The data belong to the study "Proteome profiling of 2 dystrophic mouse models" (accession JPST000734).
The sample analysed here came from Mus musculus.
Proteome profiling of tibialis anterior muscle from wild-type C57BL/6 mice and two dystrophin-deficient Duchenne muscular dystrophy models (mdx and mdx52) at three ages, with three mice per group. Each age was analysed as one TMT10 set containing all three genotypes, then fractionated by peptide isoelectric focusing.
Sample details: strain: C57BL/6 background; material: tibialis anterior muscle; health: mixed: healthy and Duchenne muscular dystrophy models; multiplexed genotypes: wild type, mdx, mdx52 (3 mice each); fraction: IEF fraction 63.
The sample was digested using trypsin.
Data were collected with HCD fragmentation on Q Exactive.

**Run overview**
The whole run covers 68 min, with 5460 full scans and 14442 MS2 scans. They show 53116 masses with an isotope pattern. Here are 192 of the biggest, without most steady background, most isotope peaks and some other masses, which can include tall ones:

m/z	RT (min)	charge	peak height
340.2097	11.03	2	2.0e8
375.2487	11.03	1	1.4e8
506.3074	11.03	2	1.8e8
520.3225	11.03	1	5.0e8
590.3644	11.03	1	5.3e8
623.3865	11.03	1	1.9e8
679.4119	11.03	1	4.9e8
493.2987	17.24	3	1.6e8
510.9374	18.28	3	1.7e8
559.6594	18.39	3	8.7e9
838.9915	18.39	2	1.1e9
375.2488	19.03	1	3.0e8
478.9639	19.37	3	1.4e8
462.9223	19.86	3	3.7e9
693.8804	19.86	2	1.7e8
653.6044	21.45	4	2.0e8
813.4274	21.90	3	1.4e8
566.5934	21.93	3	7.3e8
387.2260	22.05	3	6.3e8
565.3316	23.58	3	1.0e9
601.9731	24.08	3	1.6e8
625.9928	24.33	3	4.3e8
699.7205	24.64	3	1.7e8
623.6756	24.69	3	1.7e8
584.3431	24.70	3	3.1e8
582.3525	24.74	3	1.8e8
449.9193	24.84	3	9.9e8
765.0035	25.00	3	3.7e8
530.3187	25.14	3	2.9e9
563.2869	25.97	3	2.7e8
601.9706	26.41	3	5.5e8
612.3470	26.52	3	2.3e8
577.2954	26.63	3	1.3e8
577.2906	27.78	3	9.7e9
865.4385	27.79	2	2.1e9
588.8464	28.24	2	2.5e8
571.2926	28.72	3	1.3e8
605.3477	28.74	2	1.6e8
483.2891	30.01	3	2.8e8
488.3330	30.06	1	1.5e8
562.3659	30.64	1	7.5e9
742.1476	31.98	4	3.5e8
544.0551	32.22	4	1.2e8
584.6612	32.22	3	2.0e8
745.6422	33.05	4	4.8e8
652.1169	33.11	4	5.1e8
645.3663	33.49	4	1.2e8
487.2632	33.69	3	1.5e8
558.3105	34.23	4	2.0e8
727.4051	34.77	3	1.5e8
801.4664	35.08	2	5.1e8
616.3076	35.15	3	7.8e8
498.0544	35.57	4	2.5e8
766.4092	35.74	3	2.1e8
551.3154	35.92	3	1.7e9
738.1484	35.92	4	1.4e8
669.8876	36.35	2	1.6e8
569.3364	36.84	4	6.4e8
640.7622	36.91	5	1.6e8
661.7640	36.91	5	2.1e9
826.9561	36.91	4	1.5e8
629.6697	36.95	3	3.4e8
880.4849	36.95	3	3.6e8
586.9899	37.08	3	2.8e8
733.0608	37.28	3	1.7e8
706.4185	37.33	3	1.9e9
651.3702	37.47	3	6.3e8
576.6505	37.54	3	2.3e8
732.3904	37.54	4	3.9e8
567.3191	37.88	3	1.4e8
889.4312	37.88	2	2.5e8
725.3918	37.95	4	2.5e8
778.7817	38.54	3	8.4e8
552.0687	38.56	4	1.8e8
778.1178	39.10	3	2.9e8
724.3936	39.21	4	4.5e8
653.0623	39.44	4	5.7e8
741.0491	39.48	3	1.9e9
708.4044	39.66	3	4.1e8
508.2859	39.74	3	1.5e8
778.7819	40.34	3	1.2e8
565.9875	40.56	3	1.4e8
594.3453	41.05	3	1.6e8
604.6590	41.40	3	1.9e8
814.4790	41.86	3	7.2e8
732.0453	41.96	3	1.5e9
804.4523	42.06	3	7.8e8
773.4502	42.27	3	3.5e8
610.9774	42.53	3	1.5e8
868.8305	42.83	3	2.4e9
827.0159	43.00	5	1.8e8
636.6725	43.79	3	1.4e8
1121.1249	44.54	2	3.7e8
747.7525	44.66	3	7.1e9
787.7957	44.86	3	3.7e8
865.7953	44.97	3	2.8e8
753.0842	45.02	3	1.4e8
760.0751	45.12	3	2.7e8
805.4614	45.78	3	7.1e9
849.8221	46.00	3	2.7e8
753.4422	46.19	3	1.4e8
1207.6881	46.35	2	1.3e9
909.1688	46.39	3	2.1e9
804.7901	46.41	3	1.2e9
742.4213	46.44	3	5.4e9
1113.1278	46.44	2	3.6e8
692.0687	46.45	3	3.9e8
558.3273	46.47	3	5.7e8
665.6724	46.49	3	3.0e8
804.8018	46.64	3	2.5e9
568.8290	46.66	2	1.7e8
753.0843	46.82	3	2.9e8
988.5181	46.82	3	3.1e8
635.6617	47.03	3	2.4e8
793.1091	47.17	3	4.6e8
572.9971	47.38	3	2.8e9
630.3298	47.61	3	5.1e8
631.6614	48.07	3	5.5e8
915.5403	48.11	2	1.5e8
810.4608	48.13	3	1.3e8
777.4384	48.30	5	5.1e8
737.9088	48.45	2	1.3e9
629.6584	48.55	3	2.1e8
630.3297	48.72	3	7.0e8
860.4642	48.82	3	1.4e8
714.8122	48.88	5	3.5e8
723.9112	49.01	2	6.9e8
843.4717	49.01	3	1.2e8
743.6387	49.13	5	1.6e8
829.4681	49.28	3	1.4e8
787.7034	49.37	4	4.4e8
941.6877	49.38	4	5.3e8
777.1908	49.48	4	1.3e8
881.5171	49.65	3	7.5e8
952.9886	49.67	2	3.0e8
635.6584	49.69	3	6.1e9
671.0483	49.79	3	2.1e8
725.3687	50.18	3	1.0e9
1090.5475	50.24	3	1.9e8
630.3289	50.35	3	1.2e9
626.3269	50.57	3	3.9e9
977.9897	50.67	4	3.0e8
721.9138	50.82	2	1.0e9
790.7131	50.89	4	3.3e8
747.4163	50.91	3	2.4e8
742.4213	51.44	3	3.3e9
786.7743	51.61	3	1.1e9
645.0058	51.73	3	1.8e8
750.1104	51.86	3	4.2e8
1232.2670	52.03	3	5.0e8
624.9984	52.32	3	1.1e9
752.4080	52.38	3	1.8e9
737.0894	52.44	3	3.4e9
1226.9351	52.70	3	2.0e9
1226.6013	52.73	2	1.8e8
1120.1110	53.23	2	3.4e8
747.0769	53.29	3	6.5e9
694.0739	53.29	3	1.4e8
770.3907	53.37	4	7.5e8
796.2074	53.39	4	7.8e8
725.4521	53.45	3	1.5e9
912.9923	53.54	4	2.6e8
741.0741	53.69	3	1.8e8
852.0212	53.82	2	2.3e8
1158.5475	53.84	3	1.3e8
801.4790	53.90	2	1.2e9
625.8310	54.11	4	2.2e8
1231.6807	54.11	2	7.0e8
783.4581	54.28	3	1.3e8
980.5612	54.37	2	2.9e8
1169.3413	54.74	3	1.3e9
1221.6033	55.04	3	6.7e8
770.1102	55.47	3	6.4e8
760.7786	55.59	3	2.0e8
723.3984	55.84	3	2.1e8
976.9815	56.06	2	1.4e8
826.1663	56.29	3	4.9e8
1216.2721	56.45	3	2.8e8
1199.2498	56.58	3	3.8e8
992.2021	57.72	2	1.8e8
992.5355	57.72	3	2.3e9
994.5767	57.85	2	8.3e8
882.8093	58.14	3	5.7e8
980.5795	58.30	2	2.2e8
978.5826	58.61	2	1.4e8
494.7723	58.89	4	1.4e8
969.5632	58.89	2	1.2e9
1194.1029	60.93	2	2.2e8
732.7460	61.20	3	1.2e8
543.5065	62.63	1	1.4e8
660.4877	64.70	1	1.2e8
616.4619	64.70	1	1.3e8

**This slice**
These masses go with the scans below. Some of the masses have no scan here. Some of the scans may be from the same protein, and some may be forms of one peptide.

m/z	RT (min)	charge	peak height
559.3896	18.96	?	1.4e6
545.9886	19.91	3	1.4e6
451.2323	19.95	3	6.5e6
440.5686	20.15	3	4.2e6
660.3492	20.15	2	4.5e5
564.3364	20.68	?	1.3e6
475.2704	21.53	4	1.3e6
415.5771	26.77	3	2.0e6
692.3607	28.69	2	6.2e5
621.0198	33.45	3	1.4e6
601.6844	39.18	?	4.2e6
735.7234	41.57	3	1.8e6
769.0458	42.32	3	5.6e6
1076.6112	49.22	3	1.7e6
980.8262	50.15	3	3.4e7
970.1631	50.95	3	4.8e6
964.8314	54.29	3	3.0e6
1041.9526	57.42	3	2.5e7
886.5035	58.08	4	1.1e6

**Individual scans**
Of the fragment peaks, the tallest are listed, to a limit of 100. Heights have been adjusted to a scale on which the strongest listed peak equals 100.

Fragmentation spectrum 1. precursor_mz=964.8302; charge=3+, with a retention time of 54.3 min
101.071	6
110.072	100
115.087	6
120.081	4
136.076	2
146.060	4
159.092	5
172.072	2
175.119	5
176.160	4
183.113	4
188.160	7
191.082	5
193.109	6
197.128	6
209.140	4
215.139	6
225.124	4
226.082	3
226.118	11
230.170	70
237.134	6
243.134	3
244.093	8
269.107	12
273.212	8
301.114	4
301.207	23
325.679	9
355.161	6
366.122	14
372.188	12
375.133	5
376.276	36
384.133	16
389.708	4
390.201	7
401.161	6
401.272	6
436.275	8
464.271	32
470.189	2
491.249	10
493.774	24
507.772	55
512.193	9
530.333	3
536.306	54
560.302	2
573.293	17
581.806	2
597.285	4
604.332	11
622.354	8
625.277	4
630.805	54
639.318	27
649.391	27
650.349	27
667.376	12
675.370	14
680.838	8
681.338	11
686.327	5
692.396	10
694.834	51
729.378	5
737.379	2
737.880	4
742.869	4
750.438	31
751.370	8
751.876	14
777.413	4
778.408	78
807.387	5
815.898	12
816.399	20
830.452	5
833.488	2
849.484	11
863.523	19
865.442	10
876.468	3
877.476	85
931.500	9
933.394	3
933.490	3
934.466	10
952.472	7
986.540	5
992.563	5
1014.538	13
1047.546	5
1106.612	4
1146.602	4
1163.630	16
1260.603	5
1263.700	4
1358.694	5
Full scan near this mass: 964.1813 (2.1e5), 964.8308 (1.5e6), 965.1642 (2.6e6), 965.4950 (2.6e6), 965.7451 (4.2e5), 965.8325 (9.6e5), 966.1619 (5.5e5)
Fragment assignments:
m/z 376.276: y1 +K[TMT6plex]
m/z 536.306: y2 +C[Carbamidomethyl]
m/z 649.391: y3 +L
m/z 750.438: y4 +T
m/z 863.523: y5 +L
m/z 992.563: y6 +E
m/z 1106.612: y7 +N
m/z 1163.630: y8 +G
m/z 301.207: b1 +[TMT6plex]-A
m/z 464.271: b2 +Y
m/z 650.349: b3 +W
m/z 778.408: b4 +Q
m/z 877.476: b5 +V
m/z 1014.538: b6 +H
m/z 507.772: b6²⁺
m/z 573.293: b7²⁺ +M
m/z 1260.603: b8 +D
m/z 630.805: b8²⁺
m/z 694.834: b9²⁺ +Q
m/z 751.370: b10²⁺ +L
m/z 815.898: b11²⁺ +E
m/z 1146.602: y8-NH3
m/z 686.327: b9-NH3²⁺
m/z 742.869: b10-NH3²⁺
m/z 807.387: b11-NH3²⁺
m/z 273.212: a1
m/z 436.275: a2
m/z 622.354: a3
m/z 849.484: a5
m/z 986.540: a6
m/z 172.072: internal GN
m/z 197.128: internal LT-H2O
m/z 209.140: internal VH-CO
m/z 215.139: internal LT
m/z 225.124: internal LE-H2O
m/z 237.134: internal VH
m/z 243.134: internal LE
m/z 244.093: internal DQ
m/z 269.107: internal HM
m/z 301.114: internal GNE
m/z 375.133: internal MDQ
m/z 384.133: internal HMD
m/z 512.193: internal HMDQ
m/z 101.071: Q immonium
m/z 110.072: H immonium
m/z 136.076: Y immonium
m/z 159.092: W immonium
m/z 230.170: tag ion
m/z 751.876: b10²⁺ iso1
m/z 816.399: b11²⁺ iso1
First choice: [TMT6plex]-AYWQVHMDQLEVGNELTLC[Carbamidomethyl]K[TMT6plex] (confidence 99%)
Source protein: Cathepsin D (Ctsd, P18242)

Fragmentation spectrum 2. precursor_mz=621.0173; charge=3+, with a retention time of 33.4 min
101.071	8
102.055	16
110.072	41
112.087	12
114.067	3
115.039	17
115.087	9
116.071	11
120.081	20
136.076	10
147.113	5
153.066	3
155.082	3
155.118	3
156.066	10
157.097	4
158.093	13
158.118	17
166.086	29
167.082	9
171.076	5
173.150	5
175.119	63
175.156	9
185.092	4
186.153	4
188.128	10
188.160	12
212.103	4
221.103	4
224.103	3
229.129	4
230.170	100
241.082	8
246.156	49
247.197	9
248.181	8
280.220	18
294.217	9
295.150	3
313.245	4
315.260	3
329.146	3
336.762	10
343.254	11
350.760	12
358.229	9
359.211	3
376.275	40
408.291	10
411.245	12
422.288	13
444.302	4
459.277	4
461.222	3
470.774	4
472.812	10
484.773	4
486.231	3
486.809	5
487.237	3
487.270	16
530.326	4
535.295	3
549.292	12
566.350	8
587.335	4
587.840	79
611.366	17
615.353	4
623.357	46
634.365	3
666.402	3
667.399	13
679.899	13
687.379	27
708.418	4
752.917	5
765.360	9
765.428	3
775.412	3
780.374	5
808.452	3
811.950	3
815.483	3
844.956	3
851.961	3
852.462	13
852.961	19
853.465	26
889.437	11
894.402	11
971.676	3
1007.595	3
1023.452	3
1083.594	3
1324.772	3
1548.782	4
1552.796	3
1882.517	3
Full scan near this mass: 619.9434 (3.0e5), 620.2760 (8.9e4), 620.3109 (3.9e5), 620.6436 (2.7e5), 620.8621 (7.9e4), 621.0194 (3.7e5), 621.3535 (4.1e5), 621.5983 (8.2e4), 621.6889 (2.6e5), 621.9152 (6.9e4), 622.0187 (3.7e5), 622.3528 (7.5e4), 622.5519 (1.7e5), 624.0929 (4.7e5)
Fragment assignments:
m/z 175.119: y1 +R
m/z 246.156: y2 +A
m/z 687.379: y6
m/z 889.437: y8 +SD
m/z 294.217: b1²⁺ +[TMT6plex]-K[TMT6plex]
m/z 350.760: b2²⁺ +L
m/z 422.288: b3²⁺ +E[Methyl]
m/z 486.809: b4²⁺ +E
m/z 530.326: b5²⁺ +S
m/z 587.840: b6²⁺ +D
m/z 623.357: b7²⁺ +A
m/z 679.899: b8²⁺ +L
m/z 808.452: b10²⁺ +QE
m/z 158.093: y1-NH3
m/z 229.129: y2-NH3
m/z 486.231: y4-NH3
m/z 329.146: internal QEA
m/z 101.071: Q immonium
m/z 102.055: E immonium
m/z 112.087: R-NH3 immonium
m/z 230.170: tag ion
First choice: [TMT6plex]-K[TMT6plex]LE[Methyl]ESDALQEAR (confidence 85%)
Source protein: Mitochondrial import inner membrane translocase subunit TIM44 (Timm44, O35857)

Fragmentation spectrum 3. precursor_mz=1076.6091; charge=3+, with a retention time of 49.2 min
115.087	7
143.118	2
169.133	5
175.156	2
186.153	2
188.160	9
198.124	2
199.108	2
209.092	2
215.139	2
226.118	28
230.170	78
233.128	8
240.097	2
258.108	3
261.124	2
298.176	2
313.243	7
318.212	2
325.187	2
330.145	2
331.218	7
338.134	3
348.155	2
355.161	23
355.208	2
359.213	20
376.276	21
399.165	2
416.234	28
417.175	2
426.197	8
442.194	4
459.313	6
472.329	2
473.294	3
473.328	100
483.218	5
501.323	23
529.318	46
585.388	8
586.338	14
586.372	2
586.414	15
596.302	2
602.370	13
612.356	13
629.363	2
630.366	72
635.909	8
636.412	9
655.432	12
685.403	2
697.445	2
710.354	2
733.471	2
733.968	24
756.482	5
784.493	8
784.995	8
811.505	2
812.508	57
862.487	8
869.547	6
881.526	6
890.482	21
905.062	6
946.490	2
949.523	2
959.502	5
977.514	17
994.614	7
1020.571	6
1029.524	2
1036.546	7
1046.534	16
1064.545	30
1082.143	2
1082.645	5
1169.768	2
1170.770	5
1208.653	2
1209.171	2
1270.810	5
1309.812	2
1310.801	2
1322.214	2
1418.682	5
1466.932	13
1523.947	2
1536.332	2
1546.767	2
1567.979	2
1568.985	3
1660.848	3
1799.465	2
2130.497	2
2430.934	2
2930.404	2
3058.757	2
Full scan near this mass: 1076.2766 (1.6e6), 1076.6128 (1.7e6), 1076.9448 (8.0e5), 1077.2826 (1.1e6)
Fragment assignments:
m/z 376.276: y1 +K[TMT6plex]
m/z 473.328: y2 +P
m/z 586.414: y3 +L
m/z 812.508: y5 +PE
m/z 1169.768: y6 +K[TMT6plex]
m/z 585.388: y6²⁺
m/z 1270.810: y7 +T
m/z 635.909: y7²⁺
m/z 1466.932: y9 +PV
m/z 733.968: y9²⁺
m/z 1567.979: y10 +T
m/z 784.493: y10²⁺
m/z 869.547: y12²⁺ +GI
m/z 905.062: y13²⁺ +A
m/z 1082.143: y16²⁺ +PQE
m/z 359.213: b1 +[TMT6plex]-E
m/z 416.234: b2 +G
m/z 529.318: b3 +L
m/z 630.366: b4 +T
m/z 890.482: b6 +PY
m/z 977.514: b7 +S
m/z 1064.545: b8 +S
m/z 1546.767: b13
m/z 697.445: y4-H2O
m/z 612.356: b4-H2O
m/z 959.502: b7-H2O
m/z 1046.534: b8-H2O
m/z 331.218: a1
m/z 501.323: a3
m/z 602.370: a4
m/z 862.487: a6
m/z 949.523: a7
m/z 1036.546: a8
m/z 198.124: internal PQ-CO
m/z 199.108: internal TP
m/z 215.139: internal LT
m/z 226.118: internal PQ
m/z 233.128: internal PY-CO
m/z 240.097: internal QE-H2O
m/z 258.108: internal QE
m/z 261.124: internal PY
m/z 298.176: internal TPV
m/z 330.145: internal PYS-H2O
m/z 338.134: internal YSS
m/z 348.155: internal PYS
m/z 355.161: internal PQE
m/z 426.197: internal PQEA
m/z 442.194: internal SPQE
m/z 459.313: internal TK[TMT6plex]
m/z 483.218: internal PQEAG
m/z 596.302: internal PQEAGI
m/z 655.432: internal PVTK[TMT6plex]
m/z 685.403: internal TK[TMT6plex]PE
m/z 881.526: internal PVTK[TMT6plex]PE
m/z 230.170: tag ion
m/z 636.412: y7²⁺ iso1
m/z 784.995: y10²⁺ iso1
m/z 1082.645: y16²⁺ iso1
m/z 1170.770: y6 iso1
m/z 1568.985: y10 iso1
First choice: [TMT6plex]-EGLTPYSSPQEAGITPVTK[TMT6plex]PELPK[TMT6plex] via the M+1 peak (confidence 85%)
Source protein: SH3 domain-containing protein 19 (Sh3d19, Q91X43)

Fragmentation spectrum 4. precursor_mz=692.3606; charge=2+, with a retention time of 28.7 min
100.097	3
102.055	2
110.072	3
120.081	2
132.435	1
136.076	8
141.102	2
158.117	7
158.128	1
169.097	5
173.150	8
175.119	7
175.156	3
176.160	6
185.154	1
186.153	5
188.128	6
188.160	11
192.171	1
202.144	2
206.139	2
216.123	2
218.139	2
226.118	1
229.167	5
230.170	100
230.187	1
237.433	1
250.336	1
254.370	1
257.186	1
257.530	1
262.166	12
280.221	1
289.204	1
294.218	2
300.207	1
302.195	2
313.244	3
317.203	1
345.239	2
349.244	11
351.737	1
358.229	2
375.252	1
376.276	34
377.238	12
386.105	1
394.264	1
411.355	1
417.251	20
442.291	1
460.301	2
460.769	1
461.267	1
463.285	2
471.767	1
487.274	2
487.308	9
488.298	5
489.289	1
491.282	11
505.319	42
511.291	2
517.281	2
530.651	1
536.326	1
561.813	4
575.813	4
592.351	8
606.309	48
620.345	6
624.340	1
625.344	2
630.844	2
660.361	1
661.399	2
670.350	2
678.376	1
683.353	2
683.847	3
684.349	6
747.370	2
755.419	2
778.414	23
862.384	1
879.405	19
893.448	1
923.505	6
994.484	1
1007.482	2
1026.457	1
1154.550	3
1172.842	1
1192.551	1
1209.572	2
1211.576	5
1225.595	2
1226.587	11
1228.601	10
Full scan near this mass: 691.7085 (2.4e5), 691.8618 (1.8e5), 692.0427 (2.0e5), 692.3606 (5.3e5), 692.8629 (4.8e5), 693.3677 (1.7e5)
Fragment assignments:
m/z 376.276: y1 +K[TMT6plex]
m/z 505.319: y2 +E
m/z 620.345: y3 +D
m/z 778.414: y5 +GT
m/z 893.448: y6 +D
m/z 1007.482: y7 +N
m/z 377.238: b1 +[TMT6plex]-F
m/z 491.282: b2 +N
m/z 606.309: b3 +D
m/z 879.405: b6 +GTD
m/z 487.308: y2-H2O
m/z 862.384: b6-NH3
m/z 349.244: a1
m/z 463.285: a2
m/z 683.353: precursor-H2O²⁺
m/z 683.847: precursor-NH3²⁺
m/z 102.055: E immonium
m/z 120.081: F immonium
m/z 230.170: tag ion
First choice: [TMT6plex]-FNDGTDEK[TMT6plex] (confidence 98%)
Source protein: ATP synthase F(1) complex subunit alpha, mitochondrial (Atp5f1a, Q03265)

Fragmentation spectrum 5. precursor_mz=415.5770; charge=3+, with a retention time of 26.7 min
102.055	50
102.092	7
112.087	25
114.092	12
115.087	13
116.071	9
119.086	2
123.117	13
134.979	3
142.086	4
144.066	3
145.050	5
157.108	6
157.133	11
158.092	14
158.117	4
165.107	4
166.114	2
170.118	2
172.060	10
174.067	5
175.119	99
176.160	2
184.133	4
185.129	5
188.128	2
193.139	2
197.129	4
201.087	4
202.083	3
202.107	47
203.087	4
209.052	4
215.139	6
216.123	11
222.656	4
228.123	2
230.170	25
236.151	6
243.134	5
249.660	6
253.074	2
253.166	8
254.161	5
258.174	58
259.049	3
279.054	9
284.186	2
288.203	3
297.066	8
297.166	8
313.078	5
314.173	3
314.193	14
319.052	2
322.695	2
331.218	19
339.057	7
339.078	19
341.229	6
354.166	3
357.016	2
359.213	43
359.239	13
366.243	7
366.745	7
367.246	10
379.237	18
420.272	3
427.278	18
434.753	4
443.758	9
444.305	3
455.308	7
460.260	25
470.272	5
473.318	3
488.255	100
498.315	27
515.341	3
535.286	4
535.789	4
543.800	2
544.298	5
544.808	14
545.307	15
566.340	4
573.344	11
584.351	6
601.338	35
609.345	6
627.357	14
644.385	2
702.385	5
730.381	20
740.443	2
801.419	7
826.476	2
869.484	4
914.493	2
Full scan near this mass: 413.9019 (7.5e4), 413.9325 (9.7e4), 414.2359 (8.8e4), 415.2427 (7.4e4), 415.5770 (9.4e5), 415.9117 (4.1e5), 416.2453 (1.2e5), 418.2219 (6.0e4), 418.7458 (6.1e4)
Fragment assignments:
m/z 175.119: y1 +R
m/z 331.218: y2 +R
m/z 166.114: y2²⁺
m/z 444.305: y3 +L
m/z 222.656: y3²⁺
m/z 515.341: y4 +A
m/z 258.174: y4²⁺
m/z 644.385: y5 +E
m/z 322.695: y5²⁺
m/z 379.237: y6²⁺ +L
m/z 443.758: y7²⁺ +E
m/z 359.213: b1 +[TMT6plex]-E
m/z 488.255: b2 +E
m/z 601.338: b3 +L
m/z 730.381: b4 +E
m/z 801.419: b5 +A
m/z 157.108: y1-H2O
m/z 158.092: y1-NH3
m/z 314.193: y2-NH3
m/z 427.278: y3-NH3
m/z 498.315: y4-NH3
m/z 249.660: y4-NH3²⁺
m/z 627.357: y5-NH3
m/z 740.443: y6-NH3
m/z 869.484: y7-NH3
m/z 434.753: y7-H2O²⁺
m/z 460.260: a2
m/z 573.344: a3
m/z 702.385: a4
m/z 157.133: internal AL-CO
m/z 185.129: internal AL
m/z 201.087: internal EA
m/z 215.139: internal EL-CO
m/z 243.134: internal EL
m/z 314.173: internal LEA
m/z 341.229: internal ALR
m/z 470.272: internal EALR
m/z 102.055: E immonium
m/z 112.087: R-NH3 immonium
m/z 230.170: tag ion
First choice: [TMT6plex]-EELEALRR (confidence 99%)
Source protein: Periplakin (Ppl, Q9R269)

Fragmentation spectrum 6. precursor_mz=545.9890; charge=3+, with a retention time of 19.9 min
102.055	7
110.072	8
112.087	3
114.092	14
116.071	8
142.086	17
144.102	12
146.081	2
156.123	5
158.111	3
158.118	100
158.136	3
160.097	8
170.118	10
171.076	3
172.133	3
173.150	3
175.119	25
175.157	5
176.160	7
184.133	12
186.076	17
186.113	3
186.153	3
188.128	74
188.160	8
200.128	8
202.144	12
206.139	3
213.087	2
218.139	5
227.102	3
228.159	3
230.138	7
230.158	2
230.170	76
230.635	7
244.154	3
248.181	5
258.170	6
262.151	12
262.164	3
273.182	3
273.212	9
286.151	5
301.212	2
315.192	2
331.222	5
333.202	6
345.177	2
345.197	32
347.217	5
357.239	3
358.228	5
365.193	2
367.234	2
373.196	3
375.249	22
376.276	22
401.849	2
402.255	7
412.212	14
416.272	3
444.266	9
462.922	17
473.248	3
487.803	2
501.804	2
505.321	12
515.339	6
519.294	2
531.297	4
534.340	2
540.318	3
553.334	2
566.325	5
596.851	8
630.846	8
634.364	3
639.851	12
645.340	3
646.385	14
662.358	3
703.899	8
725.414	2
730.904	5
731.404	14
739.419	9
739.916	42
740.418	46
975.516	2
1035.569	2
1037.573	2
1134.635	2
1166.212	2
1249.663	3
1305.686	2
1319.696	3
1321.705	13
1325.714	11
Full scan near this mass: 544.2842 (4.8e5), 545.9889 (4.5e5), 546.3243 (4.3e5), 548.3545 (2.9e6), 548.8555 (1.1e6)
Fragment assignments:
m/z 376.276: y1 +K[TMT6plex]
m/z 505.321: y2 +E
m/z 634.364: y3 +E
m/z 553.334: y5²⁺ +NK[TMT6plex]
m/z 596.851: y6²⁺ +S
m/z 646.385: y7²⁺ +V
m/z 345.197: b1 +[TMT6plex]-D
m/z 444.266: b2 +V
m/z 531.297: b3 +S
m/z 645.340: b4 +N
m/z 501.804: b5²⁺ +K[TMT6plex]
m/z 566.325: b6²⁺ +E
m/z 630.846: b7²⁺ +E
m/z 244.154: y2-H2O²⁺
m/z 487.803: y4-NH3²⁺
m/z 416.272: a2
m/z 540.318: precursor-NH3³⁺
m/z 102.055: E immonium
m/z 230.170: tag ion
First choice: [TMT6plex]-DVSNK[TMT6plex]EEK[TMT6plex] (confidence 90%)
Source protein: Retinoblastoma-associated protein (Rb1, P13405)

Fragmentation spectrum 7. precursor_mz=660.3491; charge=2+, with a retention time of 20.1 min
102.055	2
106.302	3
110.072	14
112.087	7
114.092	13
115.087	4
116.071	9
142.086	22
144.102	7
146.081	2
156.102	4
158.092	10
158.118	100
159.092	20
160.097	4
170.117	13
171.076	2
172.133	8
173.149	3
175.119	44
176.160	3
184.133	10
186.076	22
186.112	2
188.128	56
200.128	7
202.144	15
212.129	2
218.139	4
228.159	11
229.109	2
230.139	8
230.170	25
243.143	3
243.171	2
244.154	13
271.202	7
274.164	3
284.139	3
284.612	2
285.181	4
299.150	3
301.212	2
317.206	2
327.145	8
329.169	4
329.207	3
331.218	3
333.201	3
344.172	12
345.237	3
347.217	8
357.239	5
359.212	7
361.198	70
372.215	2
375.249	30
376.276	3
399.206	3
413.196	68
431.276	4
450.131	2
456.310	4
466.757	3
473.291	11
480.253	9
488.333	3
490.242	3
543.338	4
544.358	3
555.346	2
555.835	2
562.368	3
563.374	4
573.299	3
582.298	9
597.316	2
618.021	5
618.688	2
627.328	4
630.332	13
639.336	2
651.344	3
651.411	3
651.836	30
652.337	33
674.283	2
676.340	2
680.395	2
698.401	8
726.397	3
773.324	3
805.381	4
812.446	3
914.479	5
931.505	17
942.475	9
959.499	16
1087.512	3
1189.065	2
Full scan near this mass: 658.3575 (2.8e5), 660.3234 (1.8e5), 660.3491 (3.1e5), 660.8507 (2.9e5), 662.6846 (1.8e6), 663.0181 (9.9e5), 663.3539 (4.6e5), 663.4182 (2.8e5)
Fragment assignments:
m/z 175.119: y1 +R
m/z 361.198: y2 +W
m/z 490.242: y3 +E
m/z 676.340: y5 +VS
m/z 805.381: y6 +E
m/z 359.212: b1 +[TMT6plex]-E
m/z 372.215: b4²⁺ +REV
m/z 959.499: b6 +SE
m/z 480.253: b6²⁺
m/z 158.092: y1-NH3
m/z 344.172: y2-NH3
m/z 627.328: b3-NH3
m/z 726.397: b4-NH3
m/z 812.446: b5-H2O
m/z 942.475: b6-NH3
m/z 331.218: a1
m/z 931.505: a6
m/z 651.344: precursor-H2O²⁺
m/z 651.836: precursor-NH3²⁺
m/z 102.055: E immonium
m/z 112.087: R-NH3 immonium
m/z 159.092: W immonium
m/z 230.170: tag ion
m/z 160.097: W immonium iso1
m/z 652.337: precursor-NH3²⁺ iso1
First choice: [TMT6plex]-EREVSEWR (confidence 99%)
Source protein: Transforming, acidic coiled-coil containing protein 2 (Tacc2, E9Q8T1)

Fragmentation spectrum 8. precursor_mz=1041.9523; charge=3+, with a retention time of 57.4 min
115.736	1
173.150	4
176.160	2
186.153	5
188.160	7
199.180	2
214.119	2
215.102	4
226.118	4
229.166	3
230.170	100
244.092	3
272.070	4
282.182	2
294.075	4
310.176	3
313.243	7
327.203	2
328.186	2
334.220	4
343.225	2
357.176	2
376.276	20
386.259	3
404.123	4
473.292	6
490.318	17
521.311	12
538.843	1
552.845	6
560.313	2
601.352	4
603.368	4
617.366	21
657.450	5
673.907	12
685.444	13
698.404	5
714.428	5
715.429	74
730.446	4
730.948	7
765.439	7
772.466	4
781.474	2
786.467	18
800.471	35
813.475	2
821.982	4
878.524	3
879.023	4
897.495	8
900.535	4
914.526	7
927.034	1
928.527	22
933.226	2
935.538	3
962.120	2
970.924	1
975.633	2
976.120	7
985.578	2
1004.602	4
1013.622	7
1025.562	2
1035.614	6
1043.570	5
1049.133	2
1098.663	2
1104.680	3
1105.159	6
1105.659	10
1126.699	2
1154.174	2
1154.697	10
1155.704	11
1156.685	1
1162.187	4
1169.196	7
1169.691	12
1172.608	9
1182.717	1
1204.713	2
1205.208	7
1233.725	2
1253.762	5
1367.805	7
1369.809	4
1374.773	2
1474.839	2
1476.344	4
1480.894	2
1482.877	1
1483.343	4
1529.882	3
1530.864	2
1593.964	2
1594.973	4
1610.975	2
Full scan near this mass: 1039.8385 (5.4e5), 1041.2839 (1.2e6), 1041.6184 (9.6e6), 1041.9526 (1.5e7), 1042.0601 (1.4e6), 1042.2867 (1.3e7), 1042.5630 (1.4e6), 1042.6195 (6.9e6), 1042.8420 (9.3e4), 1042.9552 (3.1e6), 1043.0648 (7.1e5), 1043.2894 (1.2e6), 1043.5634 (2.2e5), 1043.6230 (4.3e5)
Fragment assignments:
m/z 376.276: y1 +K[TMT6plex]
m/z 490.318: y2 +N
m/z 715.429: y4 +PQ
m/z 786.467: y5 +A
m/z 914.526: y6 +Q
m/z 1043.570: y7 +E
m/z 1172.608: y8 +E
m/z 1529.882: y9 +K[TMT6plex]
m/z 765.439: y9²⁺
m/z 821.982: y10²⁺ +L
m/z 878.524: y11²⁺ +L
m/z 985.578: y13²⁺ +VD
m/z 1098.663: y15²⁺ +LI
m/z 215.102: b2 +[Acetyl]-AT
m/z 328.186: b3 +L
m/z 685.444: b4 +K[TMT6plex]
m/z 343.225: b4²⁺
m/z 800.471: b5 +D
m/z 928.527: b6 +Q
m/z 521.311: b7²⁺ +L
m/z 1154.697: b8 +I
m/z 1253.762: b9 +V
m/z 1594.973: b12 +DLL
m/z 1105.659: b15²⁺ +K[TMT6plex]EE
m/z 1169.691: b16²⁺ +Q
m/z 1205.208: b17²⁺ +A
m/z 1374.773: b20²⁺ +PQN
m/z 473.292: y2-NH3
m/z 601.352: y3-NH3
m/z 698.404: y4-NH3
m/z 897.495: y6-NH3
m/z 1025.562: y7-H2O
m/z 813.475: y10-NH3²⁺
m/z 927.034: y12-H2O²⁺
m/z 1154.174: y16-NH3²⁺
m/z 310.176: b3-H2O
m/z 334.220: b4-H2O²⁺
m/z 657.450: a4
m/z 900.535: a6
m/z 1126.699: a8
m/z 226.118: internal PQ
m/z 244.092: internal DQ
m/z 357.176: internal DQL
m/z 230.170: tag ion
m/z 879.023: y11²⁺ iso1
m/z 1155.704: b8 iso1
First choice: [Acetyl]-ATLK[TMT6plex]DQLIVDLLK[TMT6plex]EEQAPQNK[TMT6plex] (confidence 90%)
Source protein: L-lactate dehydrogenase A chain (Ldha, P06151) (or a close relative)

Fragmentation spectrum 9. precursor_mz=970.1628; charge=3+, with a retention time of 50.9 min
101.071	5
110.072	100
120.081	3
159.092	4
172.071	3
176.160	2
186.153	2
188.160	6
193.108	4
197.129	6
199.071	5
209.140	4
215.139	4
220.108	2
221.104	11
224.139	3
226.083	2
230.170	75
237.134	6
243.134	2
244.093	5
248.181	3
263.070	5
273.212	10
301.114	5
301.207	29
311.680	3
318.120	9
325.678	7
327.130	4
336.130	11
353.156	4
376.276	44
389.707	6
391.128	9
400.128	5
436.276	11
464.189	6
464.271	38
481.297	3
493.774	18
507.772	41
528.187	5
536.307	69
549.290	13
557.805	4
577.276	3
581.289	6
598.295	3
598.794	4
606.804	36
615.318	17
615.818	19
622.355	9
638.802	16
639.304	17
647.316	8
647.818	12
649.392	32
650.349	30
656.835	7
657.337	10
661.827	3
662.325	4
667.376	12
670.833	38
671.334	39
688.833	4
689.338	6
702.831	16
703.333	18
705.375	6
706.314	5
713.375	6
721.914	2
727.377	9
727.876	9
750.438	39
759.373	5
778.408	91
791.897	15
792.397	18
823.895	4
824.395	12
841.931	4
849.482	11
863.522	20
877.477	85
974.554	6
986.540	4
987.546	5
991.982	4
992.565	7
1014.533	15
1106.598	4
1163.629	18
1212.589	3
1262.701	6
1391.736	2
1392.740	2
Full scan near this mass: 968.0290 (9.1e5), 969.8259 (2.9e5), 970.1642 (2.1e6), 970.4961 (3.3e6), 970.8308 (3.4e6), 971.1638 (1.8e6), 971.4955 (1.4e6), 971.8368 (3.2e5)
Compared with scan 1, this peptide measures about 16.00 Da heavier. Recurring here: scan 1's y1, y2, y3, y4, y5, y6, y7 and y8. Moved by the same mass, divided by the ion's charge: scan 1's b7²⁺ to 581.289, b8²⁺ to 638.802, b9²⁺ to 702.831, b10²⁺ to 759.373, b11²⁺ to 823.895.
Fragment assignments:
m/z 376.276: y1 +K[TMT6plex]
m/z 536.307: y2 +C[Carbamidomethyl]
m/z 649.392: y3 +L
m/z 750.438: y4 +T
m/z 863.522: y5 +L
m/z 992.565: y6 +E
m/z 1106.598: y7 +N
m/z 1163.629: y8 +G
m/z 1262.701: y9 +V
m/z 1391.736: y10 +E
m/z 301.207: b1 +[TMT6plex]-A
m/z 464.271: b2 +Y
m/z 650.349: b3 +W
m/z 778.408: b4 +Q
m/z 877.477: b5 +V
m/z 1014.533: b6 +H
m/z 507.772: b6²⁺
m/z 581.289: b7²⁺ +M[Oxidation]
m/z 638.802: b8²⁺ +D
m/z 702.831: b9²⁺ +Q
m/z 759.373: b10²⁺ +L
m/z 823.895: b11²⁺ +E
m/z 974.554: y6-H2O
m/z 273.212: a1
m/z 436.276: a2
m/z 622.355: a3
m/z 849.482: a5
m/z 986.540: a6
m/z 172.071: internal GN
m/z 197.129: internal LT-H2O
m/z 209.140: internal VH-CO
m/z 215.139: internal LT
m/z 237.134: internal VH
m/z 243.134: internal LE
m/z 244.093: internal DQ
m/z 263.070: internal M[Oxidation]D
m/z 301.114: internal GNE
m/z 391.128: internal M[Oxidation]DQ
m/z 400.128: internal HM[Oxidation]D
m/z 528.187: internal HM[Oxidation]DQ
m/z 577.276: internal YWQV
m/z 101.071: Q immonium
m/z 110.072: H immonium
m/z 159.092: W immonium
m/z 230.170: tag ion
m/z 639.304: b8²⁺ iso1
m/z 703.333: b9²⁺ iso1
m/z 987.546: a6 iso1
m/z 1392.740: y10 iso1
First choice: [TMT6plex]-AYWQVHM[Oxidation]DQLEVGNELTLC[Carbamidomethyl]K[TMT6plex] (confidence 99%)
Source protein: Cathepsin D (Ctsd, P18242)

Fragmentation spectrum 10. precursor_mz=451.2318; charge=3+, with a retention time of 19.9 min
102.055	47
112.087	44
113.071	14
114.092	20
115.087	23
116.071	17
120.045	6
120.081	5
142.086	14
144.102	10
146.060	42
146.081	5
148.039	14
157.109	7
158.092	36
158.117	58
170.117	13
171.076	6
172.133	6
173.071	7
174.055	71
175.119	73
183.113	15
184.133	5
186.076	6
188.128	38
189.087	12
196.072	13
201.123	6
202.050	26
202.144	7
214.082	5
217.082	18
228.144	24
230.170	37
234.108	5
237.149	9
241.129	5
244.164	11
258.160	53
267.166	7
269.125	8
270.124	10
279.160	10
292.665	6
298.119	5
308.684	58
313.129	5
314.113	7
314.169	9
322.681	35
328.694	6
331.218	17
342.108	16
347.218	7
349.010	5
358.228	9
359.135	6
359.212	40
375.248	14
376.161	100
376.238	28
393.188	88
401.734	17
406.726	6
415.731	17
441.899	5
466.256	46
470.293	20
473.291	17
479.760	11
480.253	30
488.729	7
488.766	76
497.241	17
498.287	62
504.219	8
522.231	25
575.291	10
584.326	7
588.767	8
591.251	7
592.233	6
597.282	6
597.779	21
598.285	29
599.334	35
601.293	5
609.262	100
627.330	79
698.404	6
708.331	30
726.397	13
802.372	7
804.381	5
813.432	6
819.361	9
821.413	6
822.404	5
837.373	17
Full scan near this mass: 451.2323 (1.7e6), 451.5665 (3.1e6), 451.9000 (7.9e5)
Compared with scan 7, the neutral mass is about 31.99 Da heavier. Shared peaks include scan 7's b1, b6²⁺ and y1. Shifted by that mass: scan 7's y2 to 393.188, y3 to 522.231, y5 to 708.331, y6 to 837.373.
Fragment assignments:
m/z 175.119: y1 +R
m/z 393.188: y2 +W[Dioxidation]
m/z 522.231: y3 +E
m/z 609.262: y4 +S
m/z 708.331: y5 +V
m/z 837.373: y6 +E
m/z 497.241: y7²⁺ +R
m/z 359.212: b1 +[TMT6plex]-E
m/z 258.160: b2²⁺ +R
m/z 322.681: b3²⁺ +E
m/z 415.731: b5²⁺ +VS
m/z 480.253: b6²⁺ +E
m/z 157.109: y1-H2O
m/z 158.092: y1-NH3
m/z 376.161: y2-NH3
m/z 504.219: y3-H2O
m/z 591.251: y4-H2O
m/z 592.233: y4-NH3
m/z 819.361: y6-H2O
m/z 488.729: y7-NH3²⁺
m/z 498.287: b2-NH3
m/z 627.330: b3-NH3
m/z 314.169: b3-NH3²⁺
m/z 726.397: b4-NH3
m/z 813.432: b5-NH3
m/z 406.726: b5-H2O²⁺
m/z 331.218: a1
m/z 189.087: internal SE-CO
m/z 217.082: internal SE
m/z 102.055: E immonium
m/z 112.087: R-NH3 immonium
m/z 230.170: tag ion
First choice: [TMT6plex]-EREVSEW[Dioxidation]R (confidence 90%)
Source protein: Transforming, acidic coiled-coil containing protein 2 (Tacc2, E9Q8T1)

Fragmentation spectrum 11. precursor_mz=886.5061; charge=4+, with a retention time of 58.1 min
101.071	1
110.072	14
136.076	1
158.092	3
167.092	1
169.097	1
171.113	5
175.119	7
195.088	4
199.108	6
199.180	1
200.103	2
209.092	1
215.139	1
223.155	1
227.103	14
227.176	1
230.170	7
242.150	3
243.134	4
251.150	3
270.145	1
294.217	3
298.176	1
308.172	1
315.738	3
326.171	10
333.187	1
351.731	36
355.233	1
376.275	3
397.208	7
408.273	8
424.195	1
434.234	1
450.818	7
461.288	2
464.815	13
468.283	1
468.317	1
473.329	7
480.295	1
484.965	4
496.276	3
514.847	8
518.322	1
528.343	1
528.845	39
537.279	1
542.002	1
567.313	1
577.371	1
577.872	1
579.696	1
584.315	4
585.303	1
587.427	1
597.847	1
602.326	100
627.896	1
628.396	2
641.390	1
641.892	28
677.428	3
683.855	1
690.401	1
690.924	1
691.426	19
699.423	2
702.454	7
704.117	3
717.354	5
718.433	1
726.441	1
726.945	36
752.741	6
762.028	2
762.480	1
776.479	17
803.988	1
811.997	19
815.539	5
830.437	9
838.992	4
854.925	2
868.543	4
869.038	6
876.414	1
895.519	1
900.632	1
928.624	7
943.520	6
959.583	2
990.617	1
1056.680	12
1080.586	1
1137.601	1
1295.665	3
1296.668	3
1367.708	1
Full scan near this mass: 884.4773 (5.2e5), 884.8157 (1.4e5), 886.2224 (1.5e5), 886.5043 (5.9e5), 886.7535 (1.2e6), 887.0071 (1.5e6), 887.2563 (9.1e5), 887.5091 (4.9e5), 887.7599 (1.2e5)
Fragment assignments:
m/z 175.119: y1 +R
m/z 333.187: y3 +SA
m/z 434.234: y4 +T
m/z 602.326: y6 +PA
m/z 717.354: y7 +D
m/z 830.437: y8 +I
m/z 943.520: y9 +I
m/z 1080.586: y10 +H
m/z 1137.601: y11 +G
m/z 1295.665: y13 +GT
m/z 683.855: y14²⁺ +A
m/z 587.427: b1 +[TMT6plex]-K[TMT6plex]
m/z 294.217: b1²⁺
m/z 702.454: b2 +D
m/z 351.731: b2²⁺
m/z 815.539: b3 +L
m/z 408.273: b3²⁺
m/z 928.624: b4 +L
m/z 464.815: b4²⁺
m/z 1056.680: b5 +Q
m/z 528.845: b5²⁺
m/z 577.371: b6²⁺ +P
m/z 641.892: b7²⁺ +E
m/z 691.426: b8²⁺ +V
m/z 726.945: b9²⁺ +A
m/z 776.479: b10²⁺ +V
m/z 811.997: b11²⁺ +A
m/z 868.543: b12²⁺ +L
m/z 158.092: y1-NH3
m/z 584.315: y6-H2O
m/z 585.303: y6-NH3
m/z 718.433: b9-NH3²⁺
m/z 900.632: a4
m/z 167.092: internal GH-CO
m/z 169.097: internal PA
m/z 171.113: internal VA
m/z 195.088: internal GH
m/z 199.108: internal PE-CO
m/z 199.180: internal LL-CO
m/z 200.103: internal AQ
m/z 209.092: internal PE-H2O
m/z 215.139: internal LE-CO
m/z 223.155: internal HI-CO
m/z 227.103: internal PE
m/z 227.176: internal LL
m/z 242.150: internal LQ
m/z 243.134: internal LE
m/z 251.150: internal HI
m/z 270.145: internal PAT
m/z 308.172: internal GHI
m/z 326.171: internal PEV
m/z 355.233: internal LLQ
m/z 397.208: internal PEVA
m/z 496.276: internal PEVAV
m/z 567.313: internal PEVAVA
m/z 101.071: Q immonium
m/z 110.072: H immonium
m/z 230.170: tag ion
m/z 577.872: b6²⁺ iso1
m/z 869.038: b12²⁺ iso1
m/z 1296.668: y13 iso1
First choice: [TMT6plex]-K[TMT6plex]DLLQPEVAVALLEAQAGTGHIIDPATSAR (confidence 99%)
Source protein: Plectin (Plec, Q9QXS1)

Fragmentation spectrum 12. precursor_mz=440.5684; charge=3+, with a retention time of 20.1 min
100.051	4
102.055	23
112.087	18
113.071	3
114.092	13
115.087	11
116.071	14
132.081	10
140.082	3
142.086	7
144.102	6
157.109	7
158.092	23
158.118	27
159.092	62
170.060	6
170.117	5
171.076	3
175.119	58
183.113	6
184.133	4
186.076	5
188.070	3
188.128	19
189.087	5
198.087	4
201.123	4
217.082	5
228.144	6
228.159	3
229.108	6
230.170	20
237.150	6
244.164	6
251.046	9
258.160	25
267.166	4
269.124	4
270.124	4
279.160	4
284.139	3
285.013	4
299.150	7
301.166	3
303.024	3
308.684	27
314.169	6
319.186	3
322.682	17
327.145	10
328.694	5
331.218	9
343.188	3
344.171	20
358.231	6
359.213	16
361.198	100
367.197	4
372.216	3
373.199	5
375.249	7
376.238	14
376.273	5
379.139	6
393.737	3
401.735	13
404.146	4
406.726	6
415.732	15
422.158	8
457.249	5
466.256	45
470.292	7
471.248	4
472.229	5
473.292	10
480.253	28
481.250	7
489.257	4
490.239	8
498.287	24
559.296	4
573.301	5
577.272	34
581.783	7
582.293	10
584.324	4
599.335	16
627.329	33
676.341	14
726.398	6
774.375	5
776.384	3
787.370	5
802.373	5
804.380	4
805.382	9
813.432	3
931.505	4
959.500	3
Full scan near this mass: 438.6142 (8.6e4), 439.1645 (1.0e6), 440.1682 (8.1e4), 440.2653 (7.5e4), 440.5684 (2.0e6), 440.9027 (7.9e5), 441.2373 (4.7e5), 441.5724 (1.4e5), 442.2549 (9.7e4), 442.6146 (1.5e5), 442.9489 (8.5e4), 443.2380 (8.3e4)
The same neutral mass as scan 7, in a different charge state and at about the same time. Shared peaks include scan 7's b4²⁺, b6, b6²⁺, y1, y2, y3, y5 and y6.
Fragment assignments:
m/z 175.119: y1 +R
m/z 361.198: y2 +W
m/z 490.239: y3 +E
m/z 577.272: y4 +S
m/z 676.341: y5 +V
m/z 805.382: y6 +E
m/z 481.250: y7²⁺ +R
m/z 359.213: b1 +[TMT6plex]-E
m/z 258.160: b2²⁺ +R
m/z 322.682: b3²⁺ +E
m/z 372.216: b4²⁺ +V
m/z 415.732: b5²⁺ +S
m/z 959.500: b6 +E
m/z 480.253: b6²⁺
m/z 157.109: y1-H2O
m/z 158.092: y1-NH3
m/z 343.188: y2-H2O
m/z 344.171: y2-NH3
m/z 472.229: y3-H2O
m/z 787.370: y6-H2O
m/z 498.287: b2-NH3
m/z 627.329: b3-NH3
m/z 314.169: b3-NH3²⁺
m/z 726.398: b4-NH3
m/z 813.432: b5-NH3
m/z 406.726: b5-H2O²⁺
m/z 471.248: b6-H2O²⁺
m/z 331.218: a1
m/z 931.505: a6
m/z 189.087: internal SE-CO
m/z 217.082: internal SE
m/z 102.055: E immonium
m/z 112.087: R-NH3 immonium
m/z 159.092: W immonium
m/z 230.170: tag ion
First choice: [TMT6plex]-EREVSEWR (confidence 99%)
Source protein: Transforming, acidic coiled-coil containing protein 2 (Tacc2, E9Q8T1)

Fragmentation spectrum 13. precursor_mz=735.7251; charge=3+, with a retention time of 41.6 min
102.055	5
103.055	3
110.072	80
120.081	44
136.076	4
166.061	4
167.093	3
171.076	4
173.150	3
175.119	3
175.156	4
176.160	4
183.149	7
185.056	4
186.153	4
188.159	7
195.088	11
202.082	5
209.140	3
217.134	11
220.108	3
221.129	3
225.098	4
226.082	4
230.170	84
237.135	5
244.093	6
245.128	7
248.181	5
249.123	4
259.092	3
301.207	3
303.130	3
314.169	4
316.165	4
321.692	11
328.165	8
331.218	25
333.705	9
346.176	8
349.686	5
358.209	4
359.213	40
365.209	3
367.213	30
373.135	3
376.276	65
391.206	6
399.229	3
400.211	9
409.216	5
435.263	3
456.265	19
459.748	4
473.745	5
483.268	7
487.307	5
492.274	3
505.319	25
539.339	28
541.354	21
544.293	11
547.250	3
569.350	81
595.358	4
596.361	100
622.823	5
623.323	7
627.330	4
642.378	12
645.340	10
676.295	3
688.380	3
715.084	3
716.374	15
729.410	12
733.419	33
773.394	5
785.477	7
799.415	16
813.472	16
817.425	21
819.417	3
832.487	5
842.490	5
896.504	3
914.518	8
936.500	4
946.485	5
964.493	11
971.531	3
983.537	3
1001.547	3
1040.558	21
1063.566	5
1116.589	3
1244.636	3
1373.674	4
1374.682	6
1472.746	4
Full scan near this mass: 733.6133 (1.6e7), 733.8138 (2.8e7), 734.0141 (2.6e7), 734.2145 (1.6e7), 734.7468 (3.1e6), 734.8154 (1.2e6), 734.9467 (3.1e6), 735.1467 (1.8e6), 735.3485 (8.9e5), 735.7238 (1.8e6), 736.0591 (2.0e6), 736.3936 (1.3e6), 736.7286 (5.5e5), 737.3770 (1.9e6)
Fragment assignments:
m/z 376.276: y1 +K[TMT6plex]
m/z 539.339: y2 +Y
m/z 596.361: y3 +G
m/z 733.419: y4 +H
m/z 367.213: y4²⁺
m/z 832.487: y5 +V
m/z 359.213: b1 +[TMT6plex]-E
m/z 456.265: b2 +P
m/z 569.350: b3 +L
m/z 813.472: b5 +PF
m/z 914.518: b6 +T
m/z 1001.547: b7 +S
m/z 1244.636: b9 +NE
m/z 1373.674: b10 +E
m/z 1472.746: b11 +V
m/z 1374.682: y10-H2O
m/z 896.504: b6-H2O
m/z 983.537: b7-H2O
m/z 331.218: a1
m/z 541.354: a3
m/z 785.477: a5
m/z 167.093: internal HG-CO
m/z 195.088: internal HG
m/z 202.082: internal SN
m/z 209.140: internal VH-CO
m/z 217.134: internal PF-CO
m/z 221.129: internal FT-CO
m/z 226.082: internal NE-H2O
m/z 237.135: internal VH
m/z 244.093: internal NE
m/z 245.128: internal PF
m/z 249.123: internal FT
m/z 259.092: internal EE
m/z 303.130: internal TSN
m/z 328.165: internal PFT-H2O
m/z 346.176: internal PFT
m/z 373.135: internal NEE
m/z 547.250: internal PFTSN
m/z 676.295: internal PFTSNE
m/z 102.055: E immonium
m/z 110.072: H immonium
m/z 120.081: F immonium
m/z 136.076: Y immonium
m/z 230.170: tag ion
First choice: [TMT6plex]-EPLPFTSNEEVHGYK[TMT6plex] (confidence 99%)
Source protein: Isoform 3 of Titin (Ttn, A2ASS6-3)

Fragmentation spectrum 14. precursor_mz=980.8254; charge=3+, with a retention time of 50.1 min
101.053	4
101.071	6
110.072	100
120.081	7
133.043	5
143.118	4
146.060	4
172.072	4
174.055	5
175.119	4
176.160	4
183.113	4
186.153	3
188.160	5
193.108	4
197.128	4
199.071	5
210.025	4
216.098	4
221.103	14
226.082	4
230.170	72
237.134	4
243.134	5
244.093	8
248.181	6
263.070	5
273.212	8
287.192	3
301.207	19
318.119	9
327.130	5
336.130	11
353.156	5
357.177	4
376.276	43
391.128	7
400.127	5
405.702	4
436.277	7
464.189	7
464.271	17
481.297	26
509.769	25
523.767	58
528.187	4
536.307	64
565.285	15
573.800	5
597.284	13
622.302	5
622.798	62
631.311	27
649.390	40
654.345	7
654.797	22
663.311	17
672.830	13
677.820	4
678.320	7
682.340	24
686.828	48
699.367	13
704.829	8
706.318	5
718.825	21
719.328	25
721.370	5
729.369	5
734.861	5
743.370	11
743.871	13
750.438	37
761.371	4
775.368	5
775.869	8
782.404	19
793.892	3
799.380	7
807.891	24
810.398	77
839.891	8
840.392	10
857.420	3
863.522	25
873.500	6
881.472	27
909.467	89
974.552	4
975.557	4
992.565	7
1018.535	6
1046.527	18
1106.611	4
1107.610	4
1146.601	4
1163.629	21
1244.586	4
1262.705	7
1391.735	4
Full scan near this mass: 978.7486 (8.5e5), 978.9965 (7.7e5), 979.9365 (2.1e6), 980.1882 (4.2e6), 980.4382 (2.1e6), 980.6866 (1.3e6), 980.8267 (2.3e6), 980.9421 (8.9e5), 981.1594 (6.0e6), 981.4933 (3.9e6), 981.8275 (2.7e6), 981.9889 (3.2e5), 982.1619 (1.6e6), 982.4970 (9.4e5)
Relative to scan 9, this peptide measures about 31.99 Da heavier. The peaks in common include scan 9's y3, y4, y5, y6, y7, y8, y9 and y10. Moved by the same mass, divided by the ion's charge: that scan's b3 to 682.340, b4 to 810.398, b5 to 909.467, b6 to 1046.527, b6²⁺ to 523.767.
Fragment assignments:
m/z 376.276: y1 +K[TMT6plex]
m/z 536.307: y2 +C[Carbamidomethyl]
m/z 649.390: y3 +L
m/z 750.438: y4 +T
m/z 863.522: y5 +L
m/z 992.565: y6 +E
m/z 1106.611: y7 +N
m/z 1163.629: y8 +G
m/z 1262.705: y9 +V
m/z 1391.735: y10 +E
m/z 301.207: b1 +[TMT6plex]-A
m/z 464.271: b2 +Y
m/z 682.340: b3 +W[Dioxidation]
m/z 810.398: b4 +Q
m/z 909.467: b5 +V
m/z 1046.527: b6 +H
m/z 523.767: b6²⁺
m/z 597.284: b7²⁺ +M[Oxidation]
m/z 654.797: b8²⁺ +D
m/z 718.825: b9²⁺ +Q
m/z 775.368: b10²⁺ +L
m/z 839.891: b11²⁺ +E
m/z 974.552: y6-H2O
m/z 1146.601: y8-NH3
m/z 573.800: y8-NH3²⁺
m/z 1244.586: b8-CH4SO
m/z 273.212: a1
m/z 436.277: a2
m/z 654.345: a3
m/z 782.404: a4
m/z 881.472: a5
m/z 1018.535: a6
m/z 172.072: internal GN
m/z 216.098: internal DQ-CO
m/z 237.134: internal VH
m/z 243.134: internal LE
m/z 244.093: internal DQ
m/z 263.070: internal M[Oxidation]D
m/z 357.177: internal DQL
m/z 391.128: internal M[Oxidation]DQ
m/z 400.127: internal HM[Oxidation]D
m/z 528.187: internal HM[Oxidation]DQ
m/z 101.071: Q immonium
m/z 110.072: H immonium
m/z 133.043: C(cam) immonium
m/z 230.170: tag ion
m/z 719.328: b9²⁺ iso1
m/z 775.869: b10²⁺ iso1
m/z 840.392: b11²⁺ iso1
m/z 975.557: y6-H2O iso1
m/z 1107.610: y7 iso1
First choice: [TMT6plex]-AYW[Dioxidation]QVHM[Oxidation]DQLEVGNELTLC[Carbamidomethyl]K[TMT6plex] (confidence 90%)
Source protein: Cathepsin D (Ctsd, P18242)

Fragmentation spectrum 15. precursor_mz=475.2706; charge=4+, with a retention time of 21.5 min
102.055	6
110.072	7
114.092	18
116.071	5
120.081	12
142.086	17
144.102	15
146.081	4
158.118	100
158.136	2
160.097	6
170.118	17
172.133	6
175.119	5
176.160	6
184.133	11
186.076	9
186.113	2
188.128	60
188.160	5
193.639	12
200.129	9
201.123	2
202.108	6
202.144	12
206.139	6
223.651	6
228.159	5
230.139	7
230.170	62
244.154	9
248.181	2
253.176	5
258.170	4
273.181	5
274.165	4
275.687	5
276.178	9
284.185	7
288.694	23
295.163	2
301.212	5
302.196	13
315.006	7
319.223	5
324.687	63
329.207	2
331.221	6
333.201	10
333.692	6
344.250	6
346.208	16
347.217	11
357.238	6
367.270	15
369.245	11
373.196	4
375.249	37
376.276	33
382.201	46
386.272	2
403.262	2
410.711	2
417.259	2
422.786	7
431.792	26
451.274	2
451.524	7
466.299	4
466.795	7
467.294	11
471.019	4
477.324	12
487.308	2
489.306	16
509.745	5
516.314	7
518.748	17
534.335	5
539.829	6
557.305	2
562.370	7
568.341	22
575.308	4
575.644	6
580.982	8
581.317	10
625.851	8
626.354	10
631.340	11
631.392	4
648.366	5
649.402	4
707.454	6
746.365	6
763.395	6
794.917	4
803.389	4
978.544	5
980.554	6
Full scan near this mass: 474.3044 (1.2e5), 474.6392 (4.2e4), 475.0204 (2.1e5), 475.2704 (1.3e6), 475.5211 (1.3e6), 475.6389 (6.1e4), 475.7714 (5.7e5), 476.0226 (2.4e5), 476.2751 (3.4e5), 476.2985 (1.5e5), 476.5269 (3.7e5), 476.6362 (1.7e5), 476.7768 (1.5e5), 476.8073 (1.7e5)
Fragment assignments:
m/z 376.276: y1 +K[TMT6plex]
m/z 367.270: y2²⁺ +K[TMT6plex]
m/z 431.792: y3²⁺ +E
m/z 489.306: y4²⁺ +D
m/z 539.829: y5²⁺ +T
m/z 568.341: y6²⁺ +G
m/z 625.851: y7²⁺ +D
m/z 386.272: b1 +[TMT6plex]-R
m/z 193.639: b1²⁺
m/z 648.366: b3 +FN[Deamidated]
m/z 324.687: b3²⁺
m/z 763.395: b4 +D
m/z 382.201: b4²⁺
m/z 410.711: b5²⁺ +G
m/z 518.748: b7²⁺ +TD
m/z 422.786: y3-H2O²⁺
m/z 516.314: b2-NH3
m/z 258.170: b2-H2O²⁺
m/z 631.340: b3-NH3
m/z 746.365: b4-NH3
m/z 373.196: b4-H2O²⁺
m/z 803.389: b5-NH3
m/z 509.745: b7-H2O²⁺
m/z 102.055: E immonium
m/z 120.081: F immonium
m/z 230.170: tag ion
m/z 626.354: y7²⁺ iso1
First choice: [TMT6plex]-RFN[Deamidated]DGTDEK[TMT6plex]K[TMT6plex] (confidence 98%)
Source protein: ATP synthase F(1) complex subunit alpha, mitochondrial (Atp5f1a, Q03265)

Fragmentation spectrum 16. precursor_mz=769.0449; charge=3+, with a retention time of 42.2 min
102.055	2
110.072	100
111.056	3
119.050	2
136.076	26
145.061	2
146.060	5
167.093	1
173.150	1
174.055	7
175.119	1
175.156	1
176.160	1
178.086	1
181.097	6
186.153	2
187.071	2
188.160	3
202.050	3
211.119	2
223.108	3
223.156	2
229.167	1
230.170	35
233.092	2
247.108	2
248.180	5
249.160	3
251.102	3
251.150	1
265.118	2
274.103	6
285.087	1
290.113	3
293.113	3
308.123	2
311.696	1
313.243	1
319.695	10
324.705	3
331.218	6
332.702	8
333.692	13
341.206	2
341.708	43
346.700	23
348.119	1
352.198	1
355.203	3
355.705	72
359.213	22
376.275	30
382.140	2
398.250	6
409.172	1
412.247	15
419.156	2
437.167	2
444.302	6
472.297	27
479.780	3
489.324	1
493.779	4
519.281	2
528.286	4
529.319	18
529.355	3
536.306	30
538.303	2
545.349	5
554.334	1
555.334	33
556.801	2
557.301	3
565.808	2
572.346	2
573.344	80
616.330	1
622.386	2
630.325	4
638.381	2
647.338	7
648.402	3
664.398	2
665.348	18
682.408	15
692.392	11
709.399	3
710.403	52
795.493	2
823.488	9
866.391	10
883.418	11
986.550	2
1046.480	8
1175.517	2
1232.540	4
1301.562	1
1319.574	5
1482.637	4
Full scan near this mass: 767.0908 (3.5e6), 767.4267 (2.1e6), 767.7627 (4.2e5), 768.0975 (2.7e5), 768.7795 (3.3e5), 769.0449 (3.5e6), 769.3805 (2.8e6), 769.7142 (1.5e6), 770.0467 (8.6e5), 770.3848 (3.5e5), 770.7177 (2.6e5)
Fragment assignments:
m/z 376.275: y1 +K[TMT6plex]
m/z 536.306: y2 +C[Carbamidomethyl]
m/z 665.348: y3 +E
m/z 883.418: y4 +W[Dioxidation]
m/z 1046.480: y5 +Y
m/z 1175.517: y6 +E
m/z 1232.540: y7 +G
m/z 1319.574: y8 +S
m/z 1482.637: y9 +Y
m/z 359.213: b1 +[TMT6plex]-E
m/z 472.297: b2 +L
m/z 573.344: b3 +T
m/z 710.403: b4 +H
m/z 355.705: b4²⁺
m/z 823.488: b5 +I
m/z 412.247: b5²⁺
m/z 986.550: b6 +Y
m/z 493.779: b6²⁺
m/z 565.808: b8²⁺ +SG
m/z 630.325: b9²⁺ +E
m/z 519.281: y2-NH3
m/z 647.338: y3-H2O
m/z 866.391: y4-NH3
m/z 1301.562: y8-H2O
m/z 555.334: b3-H2O
m/z 692.392: b4-H2O
m/z 346.700: b4-H2O²⁺
m/z 528.286: b7-H2O²⁺
m/z 556.801: b8-H2O²⁺
m/z 331.218: a1
m/z 444.302: a2
m/z 545.349: a3
m/z 682.408: a4
m/z 795.493: a5
m/z 145.061: internal SG
m/z 187.071: internal GE
m/z 223.108: internal YS-CO
m/z 223.156: internal HI-CO
m/z 233.092: internal YS-H2O
m/z 251.102: internal YS
m/z 251.150: internal HI
m/z 265.118: internal EY-CO
m/z 274.103: internal SGE
m/z 290.113: internal YSG-H2O
m/z 293.113: internal EY
m/z 308.123: internal YSG
m/z 348.119: internal W[Dioxidation]E
m/z 352.198: internal LTH
m/z 382.140: internal YW[Dioxidation]
m/z 437.167: internal YSGE
m/z 102.055: E immonium
m/z 110.072: H immonium
m/z 136.076: Y immonium
m/z 230.170: tag ion
m/z 557.301: b8-H2O²⁺ iso1
First choice: [TMT6plex]-ELTHIYSGEYW[Dioxidation]EC[Carbamidomethyl]K[TMT6plex] (confidence 90%)
Source protein: Oxysterol-binding protein 1 (Osbp, Q3B7Z2)

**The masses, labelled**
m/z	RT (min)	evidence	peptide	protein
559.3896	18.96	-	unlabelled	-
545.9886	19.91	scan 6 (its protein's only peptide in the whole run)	[TMT6plex]-DVSNK[TMT6plex]EEK[TMT6plex]	Rb1 (rests on one peptide)
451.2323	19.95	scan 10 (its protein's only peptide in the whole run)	[TMT6plex]-EREVSEW[Dioxidation]R	Tacc2 (rests on one peptide)
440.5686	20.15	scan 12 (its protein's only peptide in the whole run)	[TMT6plex]-EREVSEWR	Tacc2 (rests on one peptide)
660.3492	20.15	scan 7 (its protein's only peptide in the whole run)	[TMT6plex]-EREVSEWR	Tacc2 (rests on one peptide)
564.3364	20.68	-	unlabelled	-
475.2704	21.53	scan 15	[TMT6plex]-RFN[Deamidated]DGTDEK[TMT6plex]K[TMT6plex]	Atp5f1a
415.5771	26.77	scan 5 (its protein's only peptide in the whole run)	[TMT6plex]-EELEALRR	Ppl (rests on one peptide)
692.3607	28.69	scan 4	[TMT6plex]-FNDGTDEK[TMT6plex]	Atp5f1a
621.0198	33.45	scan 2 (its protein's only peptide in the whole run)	[TMT6plex]-K[TMT6plex]LE[Methyl]ESDALQEAR	Timm44 (rests on one peptide)
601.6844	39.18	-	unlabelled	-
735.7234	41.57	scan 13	[TMT6plex]-EPLPFTSNEEVHGYK[TMT6plex]	Ttn
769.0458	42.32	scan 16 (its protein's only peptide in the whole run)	[TMT6plex]-ELTHIYSGEYW[Dioxidation]EC[Carbamidomethyl]K[TMT6plex]	Osbp (rests on one peptide)
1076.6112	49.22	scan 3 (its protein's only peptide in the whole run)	[TMT6plex]-EGLTPYSSPQEAGITPVTK[TMT6plex]PELPK[TMT6plex] via the M+1 peak	Sh3d19 (rests on one peptide)
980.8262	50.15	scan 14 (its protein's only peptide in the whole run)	[TMT6plex]-AYW[Dioxidation]QVHM[Oxidation]DQLEVGNELTLC[Carbamidomethyl]K[TMT6plex]	Ctsd (rests on one peptide)
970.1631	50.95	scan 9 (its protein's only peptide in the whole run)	[TMT6plex]-AYWQVHM[Oxidation]DQLEVGNELTLC[Carbamidomethyl]K[TMT6plex]	Ctsd (rests on one peptide)
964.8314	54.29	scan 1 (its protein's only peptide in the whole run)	[TMT6plex]-AYWQVHMDQLEVGNELTLC[Carbamidomethyl]K[TMT6plex]	Ctsd (rests on one peptide)
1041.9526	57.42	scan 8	[Acetyl]-ATLK[TMT6plex]DQLIVDLLK[TMT6plex]EEQAPQNK[TMT6plex]	Ldha (or a close relative)
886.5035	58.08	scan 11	[TMT6plex]-K[TMT6plex]DLLQPEVAVALLEAQAGTGHIIDPATSAR	Plec

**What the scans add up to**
- Scans 4 and 15: 2 peptides of ATP synthase F(1) complex subunit alpha, mitochondrial (Atp5f1a, Q03265). These scans cover residues 231-240 of its 553 residues.